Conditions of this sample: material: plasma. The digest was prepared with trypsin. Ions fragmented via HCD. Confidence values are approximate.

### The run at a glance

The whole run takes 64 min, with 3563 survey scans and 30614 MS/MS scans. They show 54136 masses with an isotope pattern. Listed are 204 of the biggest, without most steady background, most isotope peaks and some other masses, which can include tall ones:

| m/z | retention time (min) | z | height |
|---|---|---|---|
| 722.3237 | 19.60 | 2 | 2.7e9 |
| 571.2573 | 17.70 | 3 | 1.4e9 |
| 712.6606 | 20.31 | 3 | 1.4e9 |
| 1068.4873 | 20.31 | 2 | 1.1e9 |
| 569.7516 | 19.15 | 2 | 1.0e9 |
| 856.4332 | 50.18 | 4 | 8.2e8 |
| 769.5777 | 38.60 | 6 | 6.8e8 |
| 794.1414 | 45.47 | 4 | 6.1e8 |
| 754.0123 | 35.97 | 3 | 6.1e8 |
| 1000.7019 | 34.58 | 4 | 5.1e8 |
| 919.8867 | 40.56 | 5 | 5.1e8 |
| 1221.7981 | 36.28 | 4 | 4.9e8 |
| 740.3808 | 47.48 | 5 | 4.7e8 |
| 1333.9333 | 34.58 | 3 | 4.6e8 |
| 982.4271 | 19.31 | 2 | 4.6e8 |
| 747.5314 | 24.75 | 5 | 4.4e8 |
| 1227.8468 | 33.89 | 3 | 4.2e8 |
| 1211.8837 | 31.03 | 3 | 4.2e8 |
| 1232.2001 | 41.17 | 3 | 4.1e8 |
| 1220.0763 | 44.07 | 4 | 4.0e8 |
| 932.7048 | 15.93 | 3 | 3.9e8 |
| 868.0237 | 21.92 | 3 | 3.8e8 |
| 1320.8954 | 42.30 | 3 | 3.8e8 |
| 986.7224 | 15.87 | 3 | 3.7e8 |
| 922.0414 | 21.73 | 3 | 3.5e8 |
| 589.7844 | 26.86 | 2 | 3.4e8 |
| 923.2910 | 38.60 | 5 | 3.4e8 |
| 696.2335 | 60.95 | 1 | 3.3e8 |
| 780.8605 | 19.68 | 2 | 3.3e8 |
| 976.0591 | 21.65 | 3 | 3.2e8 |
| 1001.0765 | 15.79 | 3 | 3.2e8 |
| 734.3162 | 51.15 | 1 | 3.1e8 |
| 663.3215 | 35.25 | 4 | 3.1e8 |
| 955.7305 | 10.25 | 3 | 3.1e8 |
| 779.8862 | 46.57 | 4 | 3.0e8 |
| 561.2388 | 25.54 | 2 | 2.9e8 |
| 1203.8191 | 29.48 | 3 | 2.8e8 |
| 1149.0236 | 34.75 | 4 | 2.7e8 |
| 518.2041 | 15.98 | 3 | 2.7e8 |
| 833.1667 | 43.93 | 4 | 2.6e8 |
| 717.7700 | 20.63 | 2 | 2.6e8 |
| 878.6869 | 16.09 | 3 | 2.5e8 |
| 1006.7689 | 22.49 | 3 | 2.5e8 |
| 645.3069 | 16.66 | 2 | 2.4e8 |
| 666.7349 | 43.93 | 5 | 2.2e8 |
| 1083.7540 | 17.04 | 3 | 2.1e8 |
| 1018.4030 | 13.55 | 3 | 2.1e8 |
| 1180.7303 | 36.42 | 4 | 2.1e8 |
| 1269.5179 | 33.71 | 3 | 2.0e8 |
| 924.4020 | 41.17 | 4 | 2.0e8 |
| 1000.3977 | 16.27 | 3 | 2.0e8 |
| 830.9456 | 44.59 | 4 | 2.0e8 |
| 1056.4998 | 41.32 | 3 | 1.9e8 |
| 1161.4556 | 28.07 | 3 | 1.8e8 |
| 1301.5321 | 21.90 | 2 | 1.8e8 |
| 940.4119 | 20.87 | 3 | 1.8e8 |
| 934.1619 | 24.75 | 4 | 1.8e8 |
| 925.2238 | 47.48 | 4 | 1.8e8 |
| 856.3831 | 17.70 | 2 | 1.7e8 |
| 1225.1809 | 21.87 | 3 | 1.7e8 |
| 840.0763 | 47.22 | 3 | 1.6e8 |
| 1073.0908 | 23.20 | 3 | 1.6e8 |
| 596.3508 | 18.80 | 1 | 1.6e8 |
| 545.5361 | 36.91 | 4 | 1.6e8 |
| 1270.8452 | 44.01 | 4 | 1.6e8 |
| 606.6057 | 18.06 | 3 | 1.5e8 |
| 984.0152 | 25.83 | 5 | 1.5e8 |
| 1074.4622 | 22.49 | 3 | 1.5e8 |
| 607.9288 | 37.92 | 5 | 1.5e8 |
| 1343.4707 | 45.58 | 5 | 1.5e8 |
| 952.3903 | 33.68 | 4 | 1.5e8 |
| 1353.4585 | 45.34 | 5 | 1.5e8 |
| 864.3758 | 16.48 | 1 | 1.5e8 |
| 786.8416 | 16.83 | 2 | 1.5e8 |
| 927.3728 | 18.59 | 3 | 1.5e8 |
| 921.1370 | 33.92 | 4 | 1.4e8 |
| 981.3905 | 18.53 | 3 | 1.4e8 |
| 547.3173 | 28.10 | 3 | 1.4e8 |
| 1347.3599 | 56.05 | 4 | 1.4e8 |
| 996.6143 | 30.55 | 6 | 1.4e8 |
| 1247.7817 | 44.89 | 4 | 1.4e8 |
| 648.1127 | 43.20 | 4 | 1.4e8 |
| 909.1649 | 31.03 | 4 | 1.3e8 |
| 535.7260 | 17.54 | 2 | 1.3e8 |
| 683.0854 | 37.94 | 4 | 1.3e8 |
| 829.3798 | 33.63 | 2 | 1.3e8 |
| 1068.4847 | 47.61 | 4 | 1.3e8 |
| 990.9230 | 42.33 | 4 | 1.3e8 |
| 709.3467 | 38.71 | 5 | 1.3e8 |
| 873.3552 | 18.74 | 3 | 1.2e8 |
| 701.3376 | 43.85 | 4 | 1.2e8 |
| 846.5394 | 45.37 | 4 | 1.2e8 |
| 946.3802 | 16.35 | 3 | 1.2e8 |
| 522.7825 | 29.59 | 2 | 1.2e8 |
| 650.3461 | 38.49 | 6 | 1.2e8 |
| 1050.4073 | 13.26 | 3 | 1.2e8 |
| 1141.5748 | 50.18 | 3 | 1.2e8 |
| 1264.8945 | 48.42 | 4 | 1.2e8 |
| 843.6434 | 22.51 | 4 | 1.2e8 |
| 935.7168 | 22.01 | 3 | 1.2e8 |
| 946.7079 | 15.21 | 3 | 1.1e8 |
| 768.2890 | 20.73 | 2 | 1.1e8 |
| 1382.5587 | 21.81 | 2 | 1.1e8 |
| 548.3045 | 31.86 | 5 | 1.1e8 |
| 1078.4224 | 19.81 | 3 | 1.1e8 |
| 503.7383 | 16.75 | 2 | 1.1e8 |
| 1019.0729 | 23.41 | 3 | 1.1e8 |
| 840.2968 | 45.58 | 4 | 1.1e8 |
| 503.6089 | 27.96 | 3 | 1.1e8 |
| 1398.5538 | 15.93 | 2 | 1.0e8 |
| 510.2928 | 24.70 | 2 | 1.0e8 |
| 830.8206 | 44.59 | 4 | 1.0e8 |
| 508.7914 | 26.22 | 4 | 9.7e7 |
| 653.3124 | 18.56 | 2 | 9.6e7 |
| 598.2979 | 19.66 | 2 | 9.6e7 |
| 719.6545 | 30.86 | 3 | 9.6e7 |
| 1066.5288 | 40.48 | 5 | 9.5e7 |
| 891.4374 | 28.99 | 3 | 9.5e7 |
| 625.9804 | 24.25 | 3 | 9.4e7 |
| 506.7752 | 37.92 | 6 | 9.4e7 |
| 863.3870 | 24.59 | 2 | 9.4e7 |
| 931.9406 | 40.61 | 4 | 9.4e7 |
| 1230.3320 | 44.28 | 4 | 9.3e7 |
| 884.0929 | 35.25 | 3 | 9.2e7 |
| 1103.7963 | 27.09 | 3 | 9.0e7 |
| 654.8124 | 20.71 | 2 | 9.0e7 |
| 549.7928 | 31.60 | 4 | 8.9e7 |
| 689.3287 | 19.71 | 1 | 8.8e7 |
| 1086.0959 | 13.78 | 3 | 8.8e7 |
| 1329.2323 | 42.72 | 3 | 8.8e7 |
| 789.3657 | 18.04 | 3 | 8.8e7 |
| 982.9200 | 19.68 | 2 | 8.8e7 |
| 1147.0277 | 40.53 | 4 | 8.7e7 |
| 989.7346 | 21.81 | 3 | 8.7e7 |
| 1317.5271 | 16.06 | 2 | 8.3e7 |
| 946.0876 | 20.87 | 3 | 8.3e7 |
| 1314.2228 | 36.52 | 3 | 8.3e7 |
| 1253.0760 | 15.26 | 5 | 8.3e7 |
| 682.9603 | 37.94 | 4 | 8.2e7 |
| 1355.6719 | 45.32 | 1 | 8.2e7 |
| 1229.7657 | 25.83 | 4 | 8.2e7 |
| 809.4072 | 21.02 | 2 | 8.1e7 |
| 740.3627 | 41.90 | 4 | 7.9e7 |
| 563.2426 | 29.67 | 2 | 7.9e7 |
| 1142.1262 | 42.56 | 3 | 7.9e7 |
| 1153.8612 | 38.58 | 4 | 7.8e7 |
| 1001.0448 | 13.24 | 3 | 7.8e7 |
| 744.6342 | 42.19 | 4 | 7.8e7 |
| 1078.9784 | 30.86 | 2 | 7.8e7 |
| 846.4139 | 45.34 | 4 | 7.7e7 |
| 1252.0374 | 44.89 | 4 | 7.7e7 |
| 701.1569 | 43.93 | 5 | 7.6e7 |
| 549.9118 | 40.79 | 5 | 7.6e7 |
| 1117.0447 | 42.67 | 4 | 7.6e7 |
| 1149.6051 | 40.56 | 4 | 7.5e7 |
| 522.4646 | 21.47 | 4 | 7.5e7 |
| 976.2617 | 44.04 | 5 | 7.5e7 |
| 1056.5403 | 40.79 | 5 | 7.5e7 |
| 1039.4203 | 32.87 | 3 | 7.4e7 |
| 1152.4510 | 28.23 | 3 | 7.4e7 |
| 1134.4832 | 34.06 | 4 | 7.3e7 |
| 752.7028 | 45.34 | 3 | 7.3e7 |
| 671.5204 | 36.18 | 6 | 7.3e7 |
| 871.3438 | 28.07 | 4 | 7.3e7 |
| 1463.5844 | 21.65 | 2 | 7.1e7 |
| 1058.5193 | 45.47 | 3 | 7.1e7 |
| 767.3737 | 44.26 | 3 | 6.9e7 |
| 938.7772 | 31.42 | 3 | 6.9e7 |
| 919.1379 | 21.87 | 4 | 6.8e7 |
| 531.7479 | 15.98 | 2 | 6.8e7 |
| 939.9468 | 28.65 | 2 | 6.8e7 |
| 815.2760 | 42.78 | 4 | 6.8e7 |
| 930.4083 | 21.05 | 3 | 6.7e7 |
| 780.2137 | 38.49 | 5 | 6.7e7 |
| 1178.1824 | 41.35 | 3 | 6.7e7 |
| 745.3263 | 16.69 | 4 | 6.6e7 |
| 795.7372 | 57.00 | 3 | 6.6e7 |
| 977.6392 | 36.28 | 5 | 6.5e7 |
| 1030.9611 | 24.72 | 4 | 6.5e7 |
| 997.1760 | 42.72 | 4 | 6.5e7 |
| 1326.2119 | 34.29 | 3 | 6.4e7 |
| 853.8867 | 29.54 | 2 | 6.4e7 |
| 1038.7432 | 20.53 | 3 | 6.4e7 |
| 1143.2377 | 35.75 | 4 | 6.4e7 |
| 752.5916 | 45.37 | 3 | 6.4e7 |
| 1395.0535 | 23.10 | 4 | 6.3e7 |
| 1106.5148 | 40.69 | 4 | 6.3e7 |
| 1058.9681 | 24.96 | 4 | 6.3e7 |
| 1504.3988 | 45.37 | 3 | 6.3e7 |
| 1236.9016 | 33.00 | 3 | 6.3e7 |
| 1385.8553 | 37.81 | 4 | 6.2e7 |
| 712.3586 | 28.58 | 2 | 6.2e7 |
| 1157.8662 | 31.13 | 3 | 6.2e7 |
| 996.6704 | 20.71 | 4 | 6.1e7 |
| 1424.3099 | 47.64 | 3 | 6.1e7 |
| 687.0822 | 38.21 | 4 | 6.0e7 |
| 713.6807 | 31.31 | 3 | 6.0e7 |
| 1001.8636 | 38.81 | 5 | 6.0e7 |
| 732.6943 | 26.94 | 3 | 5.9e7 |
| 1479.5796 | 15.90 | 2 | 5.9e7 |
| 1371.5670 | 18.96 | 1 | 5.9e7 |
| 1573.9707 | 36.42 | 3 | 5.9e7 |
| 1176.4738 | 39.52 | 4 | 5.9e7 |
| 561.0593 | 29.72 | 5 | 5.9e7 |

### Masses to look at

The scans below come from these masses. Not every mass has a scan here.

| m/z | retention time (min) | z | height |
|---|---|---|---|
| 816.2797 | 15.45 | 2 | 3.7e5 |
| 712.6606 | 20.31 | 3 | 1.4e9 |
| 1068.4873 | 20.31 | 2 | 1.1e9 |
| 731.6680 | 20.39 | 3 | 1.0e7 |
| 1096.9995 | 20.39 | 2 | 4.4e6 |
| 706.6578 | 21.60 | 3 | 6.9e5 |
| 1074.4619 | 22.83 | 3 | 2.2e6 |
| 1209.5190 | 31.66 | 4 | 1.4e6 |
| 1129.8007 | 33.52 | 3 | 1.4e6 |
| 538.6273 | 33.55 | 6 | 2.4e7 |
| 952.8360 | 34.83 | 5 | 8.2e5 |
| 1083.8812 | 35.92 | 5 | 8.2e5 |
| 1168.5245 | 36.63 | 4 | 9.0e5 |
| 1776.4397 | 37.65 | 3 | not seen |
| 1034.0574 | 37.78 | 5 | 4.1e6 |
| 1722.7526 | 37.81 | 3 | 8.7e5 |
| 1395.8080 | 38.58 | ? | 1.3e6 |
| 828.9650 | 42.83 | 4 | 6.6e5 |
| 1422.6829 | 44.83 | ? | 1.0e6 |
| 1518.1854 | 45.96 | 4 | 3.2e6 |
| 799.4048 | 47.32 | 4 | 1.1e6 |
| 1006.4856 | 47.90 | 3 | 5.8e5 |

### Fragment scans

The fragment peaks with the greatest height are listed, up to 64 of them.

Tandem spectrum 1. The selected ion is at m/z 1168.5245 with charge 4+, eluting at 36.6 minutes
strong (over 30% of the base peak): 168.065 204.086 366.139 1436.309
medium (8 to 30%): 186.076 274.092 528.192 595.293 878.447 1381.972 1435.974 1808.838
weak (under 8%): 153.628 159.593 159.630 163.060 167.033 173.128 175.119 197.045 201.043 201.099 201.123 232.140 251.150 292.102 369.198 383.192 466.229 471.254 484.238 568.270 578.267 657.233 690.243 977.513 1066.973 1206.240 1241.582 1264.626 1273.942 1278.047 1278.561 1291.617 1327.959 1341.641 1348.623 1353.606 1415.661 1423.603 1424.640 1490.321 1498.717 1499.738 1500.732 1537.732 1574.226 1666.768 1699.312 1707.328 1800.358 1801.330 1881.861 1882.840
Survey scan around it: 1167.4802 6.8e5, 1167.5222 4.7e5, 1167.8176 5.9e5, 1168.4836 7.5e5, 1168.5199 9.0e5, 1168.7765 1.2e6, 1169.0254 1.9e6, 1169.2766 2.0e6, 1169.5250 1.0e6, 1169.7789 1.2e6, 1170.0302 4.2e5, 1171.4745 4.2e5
Candidates:
* SLGNVNFTVSAEALESQELC[+57.0215]GTEVPSVPEHGR carrying about 1257 Da of N-glycan of unsettled composition, 90%
Peak labels: 175.119 y1+ +R, 232.140 y2+ +G, 369.198 y3+ +H, 595.293 y5+ +PE, 878.447 y8+ +PSV, 977.513 y9+ +V, 1264.626 y12+ +GTE, 1537.732 y14+ +LC[+57.0215], 1666.768 y15+ +E, 1881.861 y17+ +SQ, 1241.582 y23++, 1341.641 y25++ +TV, 201.123 b2+ +SL, 471.254 b5+ +GNV, 578.267 y5-NH3+, 568.270 b6-NH3+, 173.128 a2+, 168.065 ox HexNAc-2H2O, 186.076 ox HexNAc-H2O, 204.086 ox HexNAc, 366.139 ox HexHexNAc, 528.192 ox Hex2HexNAc, 1206.240 Y1+++, 1273.942 Y2+++, 1327.959 Y3+++, 1381.972 Y4+++, 1435.974 Y5+++, 1707.328 Y0++, 1808.838 Y1++, 1436.309 Y5+++ isotope

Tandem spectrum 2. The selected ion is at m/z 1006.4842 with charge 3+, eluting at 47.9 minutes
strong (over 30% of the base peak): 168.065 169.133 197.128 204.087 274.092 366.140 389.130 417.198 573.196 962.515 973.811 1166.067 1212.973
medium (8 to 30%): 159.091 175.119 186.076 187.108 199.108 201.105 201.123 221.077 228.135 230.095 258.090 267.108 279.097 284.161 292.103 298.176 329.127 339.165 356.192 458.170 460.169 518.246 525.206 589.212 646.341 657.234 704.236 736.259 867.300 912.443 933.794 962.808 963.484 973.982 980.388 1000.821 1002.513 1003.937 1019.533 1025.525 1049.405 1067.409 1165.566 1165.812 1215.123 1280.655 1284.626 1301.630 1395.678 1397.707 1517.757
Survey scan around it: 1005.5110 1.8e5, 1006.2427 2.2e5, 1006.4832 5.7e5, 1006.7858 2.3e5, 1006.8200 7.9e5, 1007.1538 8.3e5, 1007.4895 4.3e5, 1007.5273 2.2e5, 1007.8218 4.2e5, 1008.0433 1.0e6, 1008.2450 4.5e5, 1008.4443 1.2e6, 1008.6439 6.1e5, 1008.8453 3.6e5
Candidates:
* MPC[+57.0215]AEDYLSVVLNQLC[+57.0215]VLHEKTPVSD, 99%
Peak labels: 221.077 y2+ +SD, 417.198 y4+ +PV, 518.246 y5+ +T, 646.341 y6+ +K, 912.443 y8+ +HE, 1025.525 y9+ +L, 1284.626 y11+ +C[+57.0215]V, 1397.707 y12+ +L, 1019.533 y18++, 1215.123 y21++ +DYL, 962.808 y25+++, 389.130 b3+ +MPC[+57.0215], 460.169 b4+ +A, 589.212 b5+ +E, 704.236 b6+ +D, 867.300 b7+ +Y, 980.388 b8+ +L, 1067.409 b9+ +S, 1049.405 b9-H2O+, 201.105 a2+, 284.161 int. PVS, 298.176 int. TPV, 329.127 int. PC[+57.0215]A, 356.192 int. LNQ, 458.170 int. PC[+57.0215]AE, 573.196 int. PC[+57.0215]AED, 736.259 int. PC[+57.0215]AEDY

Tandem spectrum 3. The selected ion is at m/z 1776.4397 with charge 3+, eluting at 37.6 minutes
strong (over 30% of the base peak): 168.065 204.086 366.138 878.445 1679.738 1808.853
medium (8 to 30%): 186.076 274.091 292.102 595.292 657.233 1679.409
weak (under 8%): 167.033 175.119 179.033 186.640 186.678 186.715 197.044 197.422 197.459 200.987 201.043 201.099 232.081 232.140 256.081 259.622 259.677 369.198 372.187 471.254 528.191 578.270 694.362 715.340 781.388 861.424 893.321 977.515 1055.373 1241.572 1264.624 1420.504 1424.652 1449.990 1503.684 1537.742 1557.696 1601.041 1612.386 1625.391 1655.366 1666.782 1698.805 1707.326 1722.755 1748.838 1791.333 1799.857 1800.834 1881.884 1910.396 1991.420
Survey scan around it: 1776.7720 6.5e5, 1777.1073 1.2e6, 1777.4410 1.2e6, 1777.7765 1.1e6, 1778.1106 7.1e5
Candidates:
* SLGNVNFTVSAEALESQELC[+57.0215]GTEVPSVPEHGR plus an N-glycan near 1914 Da; its composition is open, 90%
Peak labels: 175.119 y1+ +R, 232.140 y2+ +G, 369.198 y3+ +H, 595.292 y5+ +PE, 694.362 y6+ +V, 781.388 y7+ +S, 878.445 y8+ +P, 977.515 y9+ +V, 1264.624 y12+ +GTE, 1424.652 y13+ +C[+57.0215], 1537.742 y14+ +L, 1666.782 y15+ +E, 1881.884 y17+ +SQ, 1241.572 y23++, 372.187 b4+, 471.254 b5+ +V, 578.270 y5-NH3+, 861.424 y8-NH3+, 715.340 b7-NH3+, 168.065 ox HexNAc-2H2O, 186.076 ox HexNAc-H2O, 204.086 ox HexNAc, 274.091 ox NeuAc-H2O, 292.102 ox NeuAc, 366.138 ox HexHexNAc, 528.191 ox Hex2HexNAc, 657.233 ox HexHexNAcNeuAc, 1707.326 Y0++, 1808.853 Y1++, 1910.396 Y2++, 1991.420 Y3++

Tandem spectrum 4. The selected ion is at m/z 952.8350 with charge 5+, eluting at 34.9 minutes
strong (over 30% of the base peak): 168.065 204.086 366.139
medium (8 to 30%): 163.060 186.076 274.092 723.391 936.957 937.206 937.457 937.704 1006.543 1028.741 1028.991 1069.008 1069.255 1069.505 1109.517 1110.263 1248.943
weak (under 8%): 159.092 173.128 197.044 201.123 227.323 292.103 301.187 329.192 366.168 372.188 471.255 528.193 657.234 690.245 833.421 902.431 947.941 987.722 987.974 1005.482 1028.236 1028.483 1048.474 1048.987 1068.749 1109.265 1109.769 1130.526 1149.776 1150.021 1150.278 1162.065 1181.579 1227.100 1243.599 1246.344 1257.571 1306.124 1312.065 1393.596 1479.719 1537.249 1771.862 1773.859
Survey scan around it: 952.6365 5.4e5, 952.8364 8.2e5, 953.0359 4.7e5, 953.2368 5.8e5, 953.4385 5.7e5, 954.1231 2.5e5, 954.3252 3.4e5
Candidates:
* SLGNVNFTVSAEALESQELC[+57.0215]GTEVPSVPEHGRK carrying about 1216 Da of N-glycan of unsettled composition, taking the precursor as the M+2 isotope peak, 90%
Peak labels: 723.391 y6+, 1006.543 y9+ +PSV, 1005.482 y18++, 1162.065 y21++ +ALE, 937.457 y26+++, 201.123 b2+ +SL, 372.188 b4+ +GN, 471.255 b5+ +V, 833.421 b8+ +NFT, 173.128 a2+, 168.065 ox HexNAc-2H2O, 186.076 ox HexNAc-H2O, 204.086 ox HexNAc, 366.139 ox HexHexNAc, 528.193 ox Hex2HexNAc, 936.957 Y1++++, 987.722 Y2++++, 1028.236 Y3++++, 1068.749 Y4++++, 1109.265 Y5++++, 1248.943 Y1+++, 937.206 Y1++++ isotope, 987.974 Y2++++ isotope, 1028.483 Y3++++ isotope, 1028.741 Y3++++ 2nd isotope, 1028.991 Y3++++ 3rd isotope, 1069.008 Y4++++ isotope, 1069.255 Y4++++ 2nd isotope, 1069.505 Y4++++ 3rd isotope, 1109.517 Y5++++ isotope, 1109.769 Y5++++ 2nd isotope

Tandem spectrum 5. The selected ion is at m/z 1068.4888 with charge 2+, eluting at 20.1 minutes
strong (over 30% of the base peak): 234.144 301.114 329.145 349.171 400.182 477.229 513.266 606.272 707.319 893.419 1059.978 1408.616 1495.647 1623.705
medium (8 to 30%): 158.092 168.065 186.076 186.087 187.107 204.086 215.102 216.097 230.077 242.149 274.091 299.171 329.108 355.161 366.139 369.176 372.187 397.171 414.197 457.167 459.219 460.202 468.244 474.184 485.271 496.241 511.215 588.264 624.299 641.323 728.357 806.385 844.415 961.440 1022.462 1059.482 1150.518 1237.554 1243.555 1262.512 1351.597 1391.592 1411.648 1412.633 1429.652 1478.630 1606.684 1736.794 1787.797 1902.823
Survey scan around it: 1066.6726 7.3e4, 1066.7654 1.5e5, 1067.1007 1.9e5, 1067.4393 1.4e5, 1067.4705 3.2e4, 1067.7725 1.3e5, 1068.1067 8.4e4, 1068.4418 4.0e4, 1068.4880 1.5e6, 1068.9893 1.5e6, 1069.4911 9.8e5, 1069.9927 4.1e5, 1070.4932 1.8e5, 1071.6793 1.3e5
Candidates:
* VDNALQSGNSQESVTEQDSK, 99%
Peak labels: 234.144 y2+ +SK, 349.171 y3+ +D, 477.229 y4+ +Q, 606.272 y5+ +E, 707.319 y6+ +T, 806.385 y7+ +V, 893.419 y8+ +S, 1022.462 y9+ +E, 1150.518 y10+ +Q, 1237.554 y11+ +S, 1351.597 y12+ +N, 1408.616 y13+ +G, 1495.647 y14+ +S, 1623.705 y15+ +Q, 1736.794 y16+ +L, 961.440 y18++ +NA, 215.102 b2+ +VD, 329.145 b3+ +N, 400.182 b4+ +A, 513.266 b5+ +L, 641.323 b6+ +Q, 728.357 b7+ +S, 1243.555 b12+, 1429.652 b14+ +SV, 1787.797 b17+ +TEQ, 1902.823 b18+ +D, 459.219 y4-H2O+, 460.202 y4-NH3+, 588.264 y5-H2O+, 1391.592 y13-NH3+, 1478.630 y14-NH3+, 1606.684 y15-NH3+, 496.241 b5-NH3+, 624.299 b6-NH3+, 1411.648 b14-H2O+, 1412.633 b14-NH3+, 187.107 a2+, 372.187 a4+, 485.271 a5+, 1059.482 precursor-H2O++, 1059.978 precursor-NH3++, 158.092 int. NA-CO, 186.087 int. NA, 216.097 int. QS, 230.077 int. DN, 242.149 int. LQ, 299.171 int. NAL, 301.114 int. DNA, 414.197 int. DNAL, 474.184 int. TEQD

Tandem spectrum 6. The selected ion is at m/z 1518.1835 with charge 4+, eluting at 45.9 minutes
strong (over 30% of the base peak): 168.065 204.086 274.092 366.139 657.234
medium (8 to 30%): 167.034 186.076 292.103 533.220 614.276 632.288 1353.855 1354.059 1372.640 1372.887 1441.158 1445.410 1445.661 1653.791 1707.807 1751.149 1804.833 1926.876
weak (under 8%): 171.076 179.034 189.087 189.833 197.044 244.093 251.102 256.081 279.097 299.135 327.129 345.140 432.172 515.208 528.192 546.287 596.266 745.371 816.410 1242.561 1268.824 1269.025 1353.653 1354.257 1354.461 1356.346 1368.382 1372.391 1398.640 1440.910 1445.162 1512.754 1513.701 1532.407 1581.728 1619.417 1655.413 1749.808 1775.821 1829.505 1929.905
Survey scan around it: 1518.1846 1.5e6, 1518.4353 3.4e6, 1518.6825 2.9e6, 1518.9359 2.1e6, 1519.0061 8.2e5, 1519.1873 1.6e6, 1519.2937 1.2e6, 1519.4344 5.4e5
Candidates: none found

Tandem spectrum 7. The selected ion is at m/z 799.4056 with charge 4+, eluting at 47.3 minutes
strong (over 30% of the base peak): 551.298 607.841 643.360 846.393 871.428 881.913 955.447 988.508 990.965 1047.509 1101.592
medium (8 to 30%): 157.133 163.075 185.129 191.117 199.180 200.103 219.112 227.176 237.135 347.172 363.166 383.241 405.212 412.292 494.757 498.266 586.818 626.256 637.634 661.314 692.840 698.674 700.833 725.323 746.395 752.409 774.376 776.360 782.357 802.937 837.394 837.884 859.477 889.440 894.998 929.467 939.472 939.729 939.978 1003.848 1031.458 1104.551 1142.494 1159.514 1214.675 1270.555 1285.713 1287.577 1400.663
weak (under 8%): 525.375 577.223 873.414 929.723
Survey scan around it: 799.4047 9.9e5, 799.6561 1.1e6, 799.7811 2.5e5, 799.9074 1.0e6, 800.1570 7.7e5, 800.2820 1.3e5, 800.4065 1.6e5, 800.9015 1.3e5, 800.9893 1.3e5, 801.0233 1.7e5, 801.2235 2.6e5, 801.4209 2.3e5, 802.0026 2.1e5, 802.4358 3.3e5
Candidates:
* GEENFKALVLIAFAQYLQQC[+57.0215]PFEDHVK, 99%
Peak labels: 383.241 y3+ +HVK, 498.266 y4+ +D, 774.376 y6+ +FE, 871.428 y7+ +P, 1031.458 y8+ +C[+57.0215], 1159.514 y9+ +Q, 1287.577 y10+ +Q, 1400.663 y11+ +L, 700.833 y11++, 782.357 y12++ +Y, 846.393 y13++ +Q, 881.913 y14++ +A, 955.447 y15++ +F, 990.965 y16++ +A, 1047.509 y17++ +I, 698.674 y17+++, 577.223 b5+, 776.360 b7+ +KA, 889.440 b8+ +L, 988.508 b9+ +V, 494.757 b9++, 1101.592 b10+ +L, 551.298 b10++, 1214.675 b11+ +I, 607.841 b11++, 1285.713 b12+ +A, 643.360 b12++, 752.409 b14++ +FA, 1142.494 y9-NH3+, 1270.555 y10-NH3+, 837.394 y13-H2O++, 837.884 y13-NH3++, 157.133 int. AL-CO, 185.129 int. AL, 191.117 int. AF-CO, 199.180 int. LI-CO, 200.103 int. AQ, 219.112 int. AF, 227.176 int. LI, 237.135 int. HV, 347.172 int. FAQ, 363.166 int. AQY, 405.212 int. QYL, 412.292 int. KALV, 626.256 int. PFEDH, 725.323 int. PFEDHV

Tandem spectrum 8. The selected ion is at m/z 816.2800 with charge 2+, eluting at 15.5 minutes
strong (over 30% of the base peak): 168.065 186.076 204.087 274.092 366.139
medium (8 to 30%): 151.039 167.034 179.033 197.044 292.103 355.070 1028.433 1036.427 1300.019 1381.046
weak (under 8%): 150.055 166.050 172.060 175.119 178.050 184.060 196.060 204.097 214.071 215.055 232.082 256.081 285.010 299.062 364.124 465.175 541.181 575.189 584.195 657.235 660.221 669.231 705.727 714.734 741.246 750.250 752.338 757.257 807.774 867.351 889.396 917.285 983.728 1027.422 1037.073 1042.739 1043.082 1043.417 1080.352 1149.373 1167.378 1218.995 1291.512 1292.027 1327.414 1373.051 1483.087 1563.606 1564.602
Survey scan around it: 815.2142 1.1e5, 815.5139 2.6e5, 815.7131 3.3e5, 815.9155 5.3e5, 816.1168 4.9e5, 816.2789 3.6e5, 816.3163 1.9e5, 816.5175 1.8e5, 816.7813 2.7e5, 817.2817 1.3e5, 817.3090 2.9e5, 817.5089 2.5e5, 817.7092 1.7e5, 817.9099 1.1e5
Candidates:
* C[+57.0215]DQHTDC[+57.0215]YSC[+57.0215]TAN, 90%
Peak labels: 204.097 y2+ +AN, 465.175 y4+ +C[+57.0215]T, 541.181 b4+, 757.257 b6+ +TD, 917.285 b7+ +C[+57.0215], 1080.352 b8+ +Y, 1167.378 b9+ +S, 584.195 b9++, 1327.414 b10+ +C[+57.0215], 714.734 b11++ +T, 750.250 b12++ +A, 1149.373 b9-H2O+, 575.189 b9-H2O++, 705.727 b11-H2O++, 741.246 b12-H2O++, 807.774 precursor-NH3++

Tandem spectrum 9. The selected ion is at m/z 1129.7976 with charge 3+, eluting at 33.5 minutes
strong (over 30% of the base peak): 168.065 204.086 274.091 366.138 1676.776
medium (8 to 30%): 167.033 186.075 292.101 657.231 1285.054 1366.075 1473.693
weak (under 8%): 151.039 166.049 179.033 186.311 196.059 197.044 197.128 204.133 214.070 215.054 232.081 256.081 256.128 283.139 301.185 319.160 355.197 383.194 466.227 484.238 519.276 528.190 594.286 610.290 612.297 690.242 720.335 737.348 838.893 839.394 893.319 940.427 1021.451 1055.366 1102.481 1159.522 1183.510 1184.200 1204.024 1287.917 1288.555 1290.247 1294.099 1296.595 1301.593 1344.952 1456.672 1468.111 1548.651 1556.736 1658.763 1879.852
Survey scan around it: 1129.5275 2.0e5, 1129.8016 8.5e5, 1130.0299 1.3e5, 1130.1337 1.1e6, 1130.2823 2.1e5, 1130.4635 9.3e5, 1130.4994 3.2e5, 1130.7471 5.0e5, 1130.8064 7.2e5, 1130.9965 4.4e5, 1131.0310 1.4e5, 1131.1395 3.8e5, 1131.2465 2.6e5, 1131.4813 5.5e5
Candidates:
* GAFISN[+1913.6770]FSMTVDGK, 90%
Peak labels: 204.133 y2+ +GK, 319.160 y3+ +D, 519.276 y5+ +TV, 737.348 b7+, 720.335 b7-NH3+, 168.065 ox HexNAc-2H2O, 186.075 ox HexNAc-H2O, 204.086 ox HexNAc, 274.091 ox NeuAc-H2O, 292.101 ox NeuAc, 366.138 ox HexHexNAc, 528.190 ox Hex2HexNAc, 657.231 ox HexHexNAcNeuAc, 838.893 Y1++, 940.427 Y2++, 1021.451 Y3++, 1102.481 Y4++, 1183.510 Y5++, 1473.693 Y0+, 1676.776 Y1+, 1879.852 Y2+, 839.394 Y1++ isotope

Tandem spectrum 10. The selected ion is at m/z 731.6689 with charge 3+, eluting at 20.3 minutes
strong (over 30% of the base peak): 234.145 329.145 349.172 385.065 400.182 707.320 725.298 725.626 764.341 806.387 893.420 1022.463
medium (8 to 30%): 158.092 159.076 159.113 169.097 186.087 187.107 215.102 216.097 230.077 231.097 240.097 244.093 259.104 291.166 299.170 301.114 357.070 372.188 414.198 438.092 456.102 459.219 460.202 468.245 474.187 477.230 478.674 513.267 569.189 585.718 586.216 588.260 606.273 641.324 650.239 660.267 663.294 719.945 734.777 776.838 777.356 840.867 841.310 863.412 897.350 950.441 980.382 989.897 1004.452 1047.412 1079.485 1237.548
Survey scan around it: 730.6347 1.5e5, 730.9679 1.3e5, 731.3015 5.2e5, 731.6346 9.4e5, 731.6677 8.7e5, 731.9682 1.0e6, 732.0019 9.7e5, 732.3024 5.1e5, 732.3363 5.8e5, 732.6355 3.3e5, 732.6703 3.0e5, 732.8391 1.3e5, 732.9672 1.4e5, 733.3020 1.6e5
Candidates: none found

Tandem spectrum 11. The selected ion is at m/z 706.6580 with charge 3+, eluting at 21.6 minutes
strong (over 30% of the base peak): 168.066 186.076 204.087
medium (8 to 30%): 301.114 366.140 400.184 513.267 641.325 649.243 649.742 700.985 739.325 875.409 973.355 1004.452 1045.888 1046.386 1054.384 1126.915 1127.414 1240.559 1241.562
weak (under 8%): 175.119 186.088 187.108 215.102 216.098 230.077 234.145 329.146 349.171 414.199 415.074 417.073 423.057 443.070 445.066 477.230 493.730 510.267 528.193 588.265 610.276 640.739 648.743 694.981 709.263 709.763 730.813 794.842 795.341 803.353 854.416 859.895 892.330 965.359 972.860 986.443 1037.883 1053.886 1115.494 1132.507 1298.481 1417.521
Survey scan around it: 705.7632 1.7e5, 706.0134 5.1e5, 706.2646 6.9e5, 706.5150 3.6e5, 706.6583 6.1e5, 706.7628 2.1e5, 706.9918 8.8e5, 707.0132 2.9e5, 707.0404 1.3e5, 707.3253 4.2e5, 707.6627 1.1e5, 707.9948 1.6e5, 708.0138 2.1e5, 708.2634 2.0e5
Candidates:
* VDNALQSGNSQESVTE[-18.0106]QDSK, 45%
* VDNALQSGNSQES[-18.0106]VTEQDSK, 25%
* VDNALQSGNSQESVT[-18.0106]EQDSK, 15%
Peak labels (top candidate): 234.145 y2+ +SK, 349.171 y3+ +D, 477.230 y4+ +Q, 588.265 y5+ +E[-18.0106], 875.409 y8+ +SVT, 1004.452 y9+ +E, 1132.507 y10+ +Q, 610.276 y11++ +S, 739.325 y14++ +SGN, 803.353 y15++ +Q, 859.895 y16++ +L, 215.102 b2+ +VD, 329.146 b3+ +N, 400.184 b4+ +A, 513.267 b5+ +L, 641.325 b6+ +Q, 493.730 y9-H2O++, 1115.494 y10-NH3+, 730.813 y14-NH3++, 794.842 y15-NH3++, 187.108 a2+, 700.985 precursor-NH3+++, 301.114 int. DNA, 414.199 int. DNAL, 795.341 y15-NH3++ isotope

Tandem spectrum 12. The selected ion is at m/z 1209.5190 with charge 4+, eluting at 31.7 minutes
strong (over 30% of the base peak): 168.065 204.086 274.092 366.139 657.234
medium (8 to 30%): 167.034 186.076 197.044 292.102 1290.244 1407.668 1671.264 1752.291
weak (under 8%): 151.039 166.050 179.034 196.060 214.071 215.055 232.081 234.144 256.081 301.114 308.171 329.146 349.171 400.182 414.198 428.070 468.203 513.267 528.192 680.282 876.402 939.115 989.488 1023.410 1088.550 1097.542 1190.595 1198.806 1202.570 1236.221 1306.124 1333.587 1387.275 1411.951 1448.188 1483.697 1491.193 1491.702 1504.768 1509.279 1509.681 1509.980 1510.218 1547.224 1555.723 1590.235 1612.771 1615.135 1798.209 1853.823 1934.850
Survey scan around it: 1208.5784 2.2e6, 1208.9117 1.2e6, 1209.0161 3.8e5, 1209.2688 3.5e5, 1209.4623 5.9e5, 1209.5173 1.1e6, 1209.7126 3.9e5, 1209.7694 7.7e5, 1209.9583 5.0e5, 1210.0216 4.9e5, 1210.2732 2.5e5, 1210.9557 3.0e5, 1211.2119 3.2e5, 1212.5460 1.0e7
Candidates:
* LGHC[+57.0215]PDPVLVNGEFSSSGPVNVSDK plus an N-glycan near 2223 Da; its composition is open, taking the precursor as the M+1 isotope peak, 90%
Peak labels: 349.171 y3+ +SDK, 308.171 b3+ +LGH, 468.203 b4+ +C[+57.0215], 680.282 b6+ +PD, 876.402 b8+ +PV, 989.488 b9+ +L, 1088.550 b10+ +V, 168.065 ox HexNAc-2H2O, 186.076 ox HexNAc-H2O, 204.086 ox HexNAc, 366.139 ox HexHexNAc, 528.192 ox Hex2HexNAc, 1306.124 Y0++, 1407.668 Y1++, 1590.235 Y3++, 1671.264 Y4++, 1752.291 Y5++, 301.114 int. NGE, 329.146 int. SSGP, 400.182 int. VNGE

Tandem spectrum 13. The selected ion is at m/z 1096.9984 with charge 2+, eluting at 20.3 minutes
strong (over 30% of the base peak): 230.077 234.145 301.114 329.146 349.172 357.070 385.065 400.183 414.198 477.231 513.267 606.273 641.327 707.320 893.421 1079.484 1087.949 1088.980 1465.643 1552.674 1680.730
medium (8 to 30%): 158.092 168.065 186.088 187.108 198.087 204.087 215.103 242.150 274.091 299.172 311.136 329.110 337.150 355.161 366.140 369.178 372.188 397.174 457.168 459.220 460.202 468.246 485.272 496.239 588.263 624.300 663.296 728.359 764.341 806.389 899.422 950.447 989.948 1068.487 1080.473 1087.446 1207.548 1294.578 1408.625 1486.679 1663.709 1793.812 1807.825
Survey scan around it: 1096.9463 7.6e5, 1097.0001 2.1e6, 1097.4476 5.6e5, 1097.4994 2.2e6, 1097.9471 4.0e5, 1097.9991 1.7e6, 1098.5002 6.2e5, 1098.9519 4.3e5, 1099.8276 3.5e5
Relative to scan 5, this peptide measures about 57.02 Da heavier. Shared peaks include scan 5's b7+, y2+, y3+, y4+, y5+, y6+, y7+ and y8+. Shifted by that mass: scan 5's b14+ to 1486.679, y9+ to 1079.484, y10+ to 1207.548, y11+ to 1294.578, y12+ to 1408.625.
Candidates:
* VDNALQSGNSQE[+57.0215]SVTEQDSK, 75%
Peak labels: 234.145 y2+ +SK, 349.172 y3+ +D, 477.231 y4+ +Q, 606.273 y5+ +E, 707.320 y6+ +T, 806.389 y7+ +V, 893.421 y8+ +S, 1079.484 y9+ +E[+57.0215], 1207.548 y10+ +Q, 1294.578 y11+ +S, 1408.625 y12+ +N, 1465.643 y13+ +G, 1552.674 y14+ +S, 1680.730 y15+ +Q, 1793.812 y16+ +L, 989.948 y18++ +NA, 215.103 b2+ +VD, 329.146 b3+ +N, 400.183 b4+ +A, 513.267 b5+ +L, 641.327 b6+ +Q, 728.359 b7+ +S, 899.422 b9+ +GN, 1486.679 b14+, 459.220 y4-H2O+, 460.202 y4-NH3+, 588.263 y5-H2O+, 1663.709 y15-NH3+, 311.136 b3-H2O+, 496.239 b5-NH3+, 624.300 b6-NH3+, 187.108 a2+, 372.188 a4+, 485.272 a5+, 158.092 int. NA-CO, 186.088 int. NA, 230.077 int. DN, 242.150 int. LQ, 299.172 int. NAL, 301.114 int. DNA, 414.198 int. DNAL

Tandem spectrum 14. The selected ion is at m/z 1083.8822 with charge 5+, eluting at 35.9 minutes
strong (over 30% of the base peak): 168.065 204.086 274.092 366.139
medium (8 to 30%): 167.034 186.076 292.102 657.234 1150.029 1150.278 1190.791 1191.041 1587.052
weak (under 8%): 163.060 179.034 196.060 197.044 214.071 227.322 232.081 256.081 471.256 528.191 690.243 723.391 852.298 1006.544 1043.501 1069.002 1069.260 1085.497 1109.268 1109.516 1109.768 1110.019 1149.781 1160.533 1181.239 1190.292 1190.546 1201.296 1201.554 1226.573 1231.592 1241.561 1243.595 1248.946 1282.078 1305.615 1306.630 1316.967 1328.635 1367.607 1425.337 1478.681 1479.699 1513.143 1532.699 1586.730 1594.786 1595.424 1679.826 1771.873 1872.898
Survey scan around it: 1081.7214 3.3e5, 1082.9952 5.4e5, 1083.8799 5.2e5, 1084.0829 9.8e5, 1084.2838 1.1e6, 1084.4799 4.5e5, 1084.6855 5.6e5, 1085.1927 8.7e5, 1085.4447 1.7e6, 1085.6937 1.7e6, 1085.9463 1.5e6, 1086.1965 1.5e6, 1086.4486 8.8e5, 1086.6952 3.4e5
Candidates: unidentified

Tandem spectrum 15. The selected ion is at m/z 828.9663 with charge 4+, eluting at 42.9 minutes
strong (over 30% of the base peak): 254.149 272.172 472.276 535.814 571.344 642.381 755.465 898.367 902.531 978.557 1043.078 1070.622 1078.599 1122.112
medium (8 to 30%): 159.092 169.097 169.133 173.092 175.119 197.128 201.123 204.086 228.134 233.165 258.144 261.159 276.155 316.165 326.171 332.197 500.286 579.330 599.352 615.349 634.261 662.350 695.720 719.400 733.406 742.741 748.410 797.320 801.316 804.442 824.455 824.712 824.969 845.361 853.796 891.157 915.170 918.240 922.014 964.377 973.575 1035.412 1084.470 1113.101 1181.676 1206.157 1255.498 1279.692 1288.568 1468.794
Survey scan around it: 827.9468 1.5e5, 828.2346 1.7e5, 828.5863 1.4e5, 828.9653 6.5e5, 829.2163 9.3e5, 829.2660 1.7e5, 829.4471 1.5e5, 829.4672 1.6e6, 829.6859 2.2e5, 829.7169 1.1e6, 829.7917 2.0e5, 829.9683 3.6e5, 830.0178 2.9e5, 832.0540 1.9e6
Candidates:
* ATVLNYLPKC[+57.0215]IRVSVQLEASPAFLAVPVEK, 90%
Peak labels: 276.155 y2+ +EK, 472.276 y4+ +PV, 571.344 y5+ +V, 642.381 y6+ +A, 755.465 y7+ +L, 902.531 y8+ +F, 973.575 y9+ +A, 1070.622 y10+ +P, 535.814 y10++, 579.330 y11++ +S, 173.092 b2+ +AT, 662.350 b6+, 922.014 b16++, 978.557 b17++ +L, 1043.078 b18++ +E, 695.720 b18+++, 1078.599 b19++ +A, 719.400 b19+++, 1122.112 b20++ +S, 748.410 b20+++, 1206.157 b22++ +PA, 804.442 b22+++, 1279.692 b23++ +F, 891.157 b24+++ +L, 258.144 y2-H2O+, 254.149 b3-H2O+, 1113.101 b20-H2O++, 824.455 precursor-H2O++++, 824.712 precursor-NH3++++, 169.097 int. PA, 169.133 int. VP-CO, 197.128 int. VP, 201.123 int. TV, 228.134 int. LN, 233.165 int. FL-CO, 261.159 int. FL, 316.165 int. PAF, 326.171 int. PVE, 332.197 int. AFL, 500.286 int. PAFLA, 599.352 int. PAFLAV, 824.969 precursor-NH3++++ isotope

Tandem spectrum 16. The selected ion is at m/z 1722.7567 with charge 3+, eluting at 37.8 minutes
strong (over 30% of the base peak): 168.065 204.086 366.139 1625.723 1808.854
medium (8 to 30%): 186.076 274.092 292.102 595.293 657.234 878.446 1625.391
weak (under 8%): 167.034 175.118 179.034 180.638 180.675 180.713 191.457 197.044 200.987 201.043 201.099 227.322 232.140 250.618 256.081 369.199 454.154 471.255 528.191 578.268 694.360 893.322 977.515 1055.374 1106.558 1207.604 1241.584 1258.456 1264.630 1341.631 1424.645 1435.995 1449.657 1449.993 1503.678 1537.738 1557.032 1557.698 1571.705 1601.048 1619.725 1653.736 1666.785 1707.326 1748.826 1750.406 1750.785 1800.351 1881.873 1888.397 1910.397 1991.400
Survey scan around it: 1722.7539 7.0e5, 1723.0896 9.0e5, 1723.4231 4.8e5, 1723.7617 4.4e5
Candidates:
* SLGNVNFTVSAEALESQELC[+57.0215]GTEVPSVPEHGR carrying about 1753 Da of N-glycan of unsettled composition, 90%
Peak labels: 175.118 y1+ +R, 232.140 y2+ +G, 369.199 y3+ +H, 595.293 y5+ +PE, 694.360 y6+ +V, 878.446 y8+ +PS, 977.515 y9+ +V, 1106.558 y10+ +E, 1207.604 y11+ +T, 1264.630 y12+ +G, 1424.645 y13+ +C[+57.0215], 1537.738 y14+ +L, 1666.785 y15+ +E, 1881.873 y17+ +SQ, 1241.584 y23++, 1341.631 y25++ +TV, 471.255 b5+, 578.268 y5-NH3+, 168.065 ox HexNAc-2H2O, 186.076 ox HexNAc-H2O, 204.086 ox HexNAc, 366.139 ox HexHexNAc, 528.191 ox Hex2HexNAc, 1435.995 Y5+++, 1707.326 Y0++, 1808.854 Y1++, 1910.397 Y2++

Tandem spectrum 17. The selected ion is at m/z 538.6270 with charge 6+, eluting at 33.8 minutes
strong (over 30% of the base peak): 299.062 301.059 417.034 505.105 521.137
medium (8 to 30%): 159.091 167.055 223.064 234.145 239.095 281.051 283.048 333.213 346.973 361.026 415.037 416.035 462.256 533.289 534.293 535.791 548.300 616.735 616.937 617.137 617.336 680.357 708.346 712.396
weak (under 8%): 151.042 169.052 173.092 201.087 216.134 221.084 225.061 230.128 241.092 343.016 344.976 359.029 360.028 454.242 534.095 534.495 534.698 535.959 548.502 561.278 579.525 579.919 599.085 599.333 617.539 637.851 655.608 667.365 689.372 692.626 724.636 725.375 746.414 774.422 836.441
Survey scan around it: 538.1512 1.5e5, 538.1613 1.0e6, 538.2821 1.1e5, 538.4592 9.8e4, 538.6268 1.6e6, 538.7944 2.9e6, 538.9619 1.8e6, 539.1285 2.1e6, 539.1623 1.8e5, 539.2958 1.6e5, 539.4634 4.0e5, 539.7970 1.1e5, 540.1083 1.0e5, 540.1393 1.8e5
Candidates:
* AEYFLVLAVLNSGTNPIIYTLTNKEMRR, 60%
Peak labels: 462.256 y3+ +MRR, 617.336 y15+++, 201.087 b2+ +AE, 836.441 b7+, 173.092 a2+, 535.791 precursor-NH3^6, 535.959 precursor-NH3^6 isotope

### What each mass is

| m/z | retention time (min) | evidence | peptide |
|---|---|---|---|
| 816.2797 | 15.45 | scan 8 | C[+57.0215]DQHTDC[+57.0215]YSC[+57.0215]TAN |
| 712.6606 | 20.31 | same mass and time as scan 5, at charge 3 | VDNALQSGNSQESVTEQDSK |
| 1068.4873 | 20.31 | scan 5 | VDNALQSGNSQESVTEQDSK |
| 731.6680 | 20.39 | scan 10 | unassigned |
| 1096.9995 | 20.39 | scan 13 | VDNALQSGNSQE[+57.0215]SVTEQDSK (uncertain) |
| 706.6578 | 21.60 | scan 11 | VDNALQSGNSQESVTE[-18.0106]QDSK (site uncertain) |
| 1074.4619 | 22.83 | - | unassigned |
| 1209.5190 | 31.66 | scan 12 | LGHC[+57.0215]PDPVLVNGEFSSSGPVNVSDK carrying about 2223 Da of N-glycan of unsettled composition, taking the precursor as the M+1 isotope peak |
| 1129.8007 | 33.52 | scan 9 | GAFISN[+1913.6770]FSMTVDGK |
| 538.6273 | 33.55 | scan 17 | AEYFLVLAVLNSGTNPIIYTLTNKEMRR (uncertain) |
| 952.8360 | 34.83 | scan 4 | SLGNVNFTVSAEALESQELC[+57.0215]GTEVPSVPEHGRK with an N-glycan of about 1216 Da, composition not settled, taking the precursor as the M+2 isotope peak |
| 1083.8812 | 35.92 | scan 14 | unassigned |
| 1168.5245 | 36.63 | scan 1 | SLGNVNFTVSAEALESQELC[+57.0215]GTEVPSVPEHGR, glycosylated (about 1257 Da of glycan, composition uncertain) |
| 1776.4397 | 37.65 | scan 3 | SLGNVNFTVSAEALESQELC[+57.0215]GTEVPSVPEHGR plus an N-glycan near 1914 Da; its composition is open |
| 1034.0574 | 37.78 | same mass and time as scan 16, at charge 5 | SLGNVNFTVSAEALESQELC[+57.0215]GTEVPSVPEHGR, glycosylated (about 1753 Da of glycan, composition uncertain) |
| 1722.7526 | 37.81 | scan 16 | SLGNVNFTVSAEALESQELC[+57.0215]GTEVPSVPEHGR, glycosylated (about 1753 Da of glycan, composition uncertain) |
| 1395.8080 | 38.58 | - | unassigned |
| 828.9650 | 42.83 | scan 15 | ATVLNYLPKC[+57.0215]IRVSVQLEASPAFLAVPVEK |
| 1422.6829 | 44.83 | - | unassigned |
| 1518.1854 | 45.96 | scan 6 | unassigned |
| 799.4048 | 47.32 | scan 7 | GEENFKALVLIAFAQYLQQC[+57.0215]PFEDHVK |
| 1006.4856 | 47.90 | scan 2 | MPC[+57.0215]AEDYLSVVLNQLC[+57.0215]VLHEKTPVSD |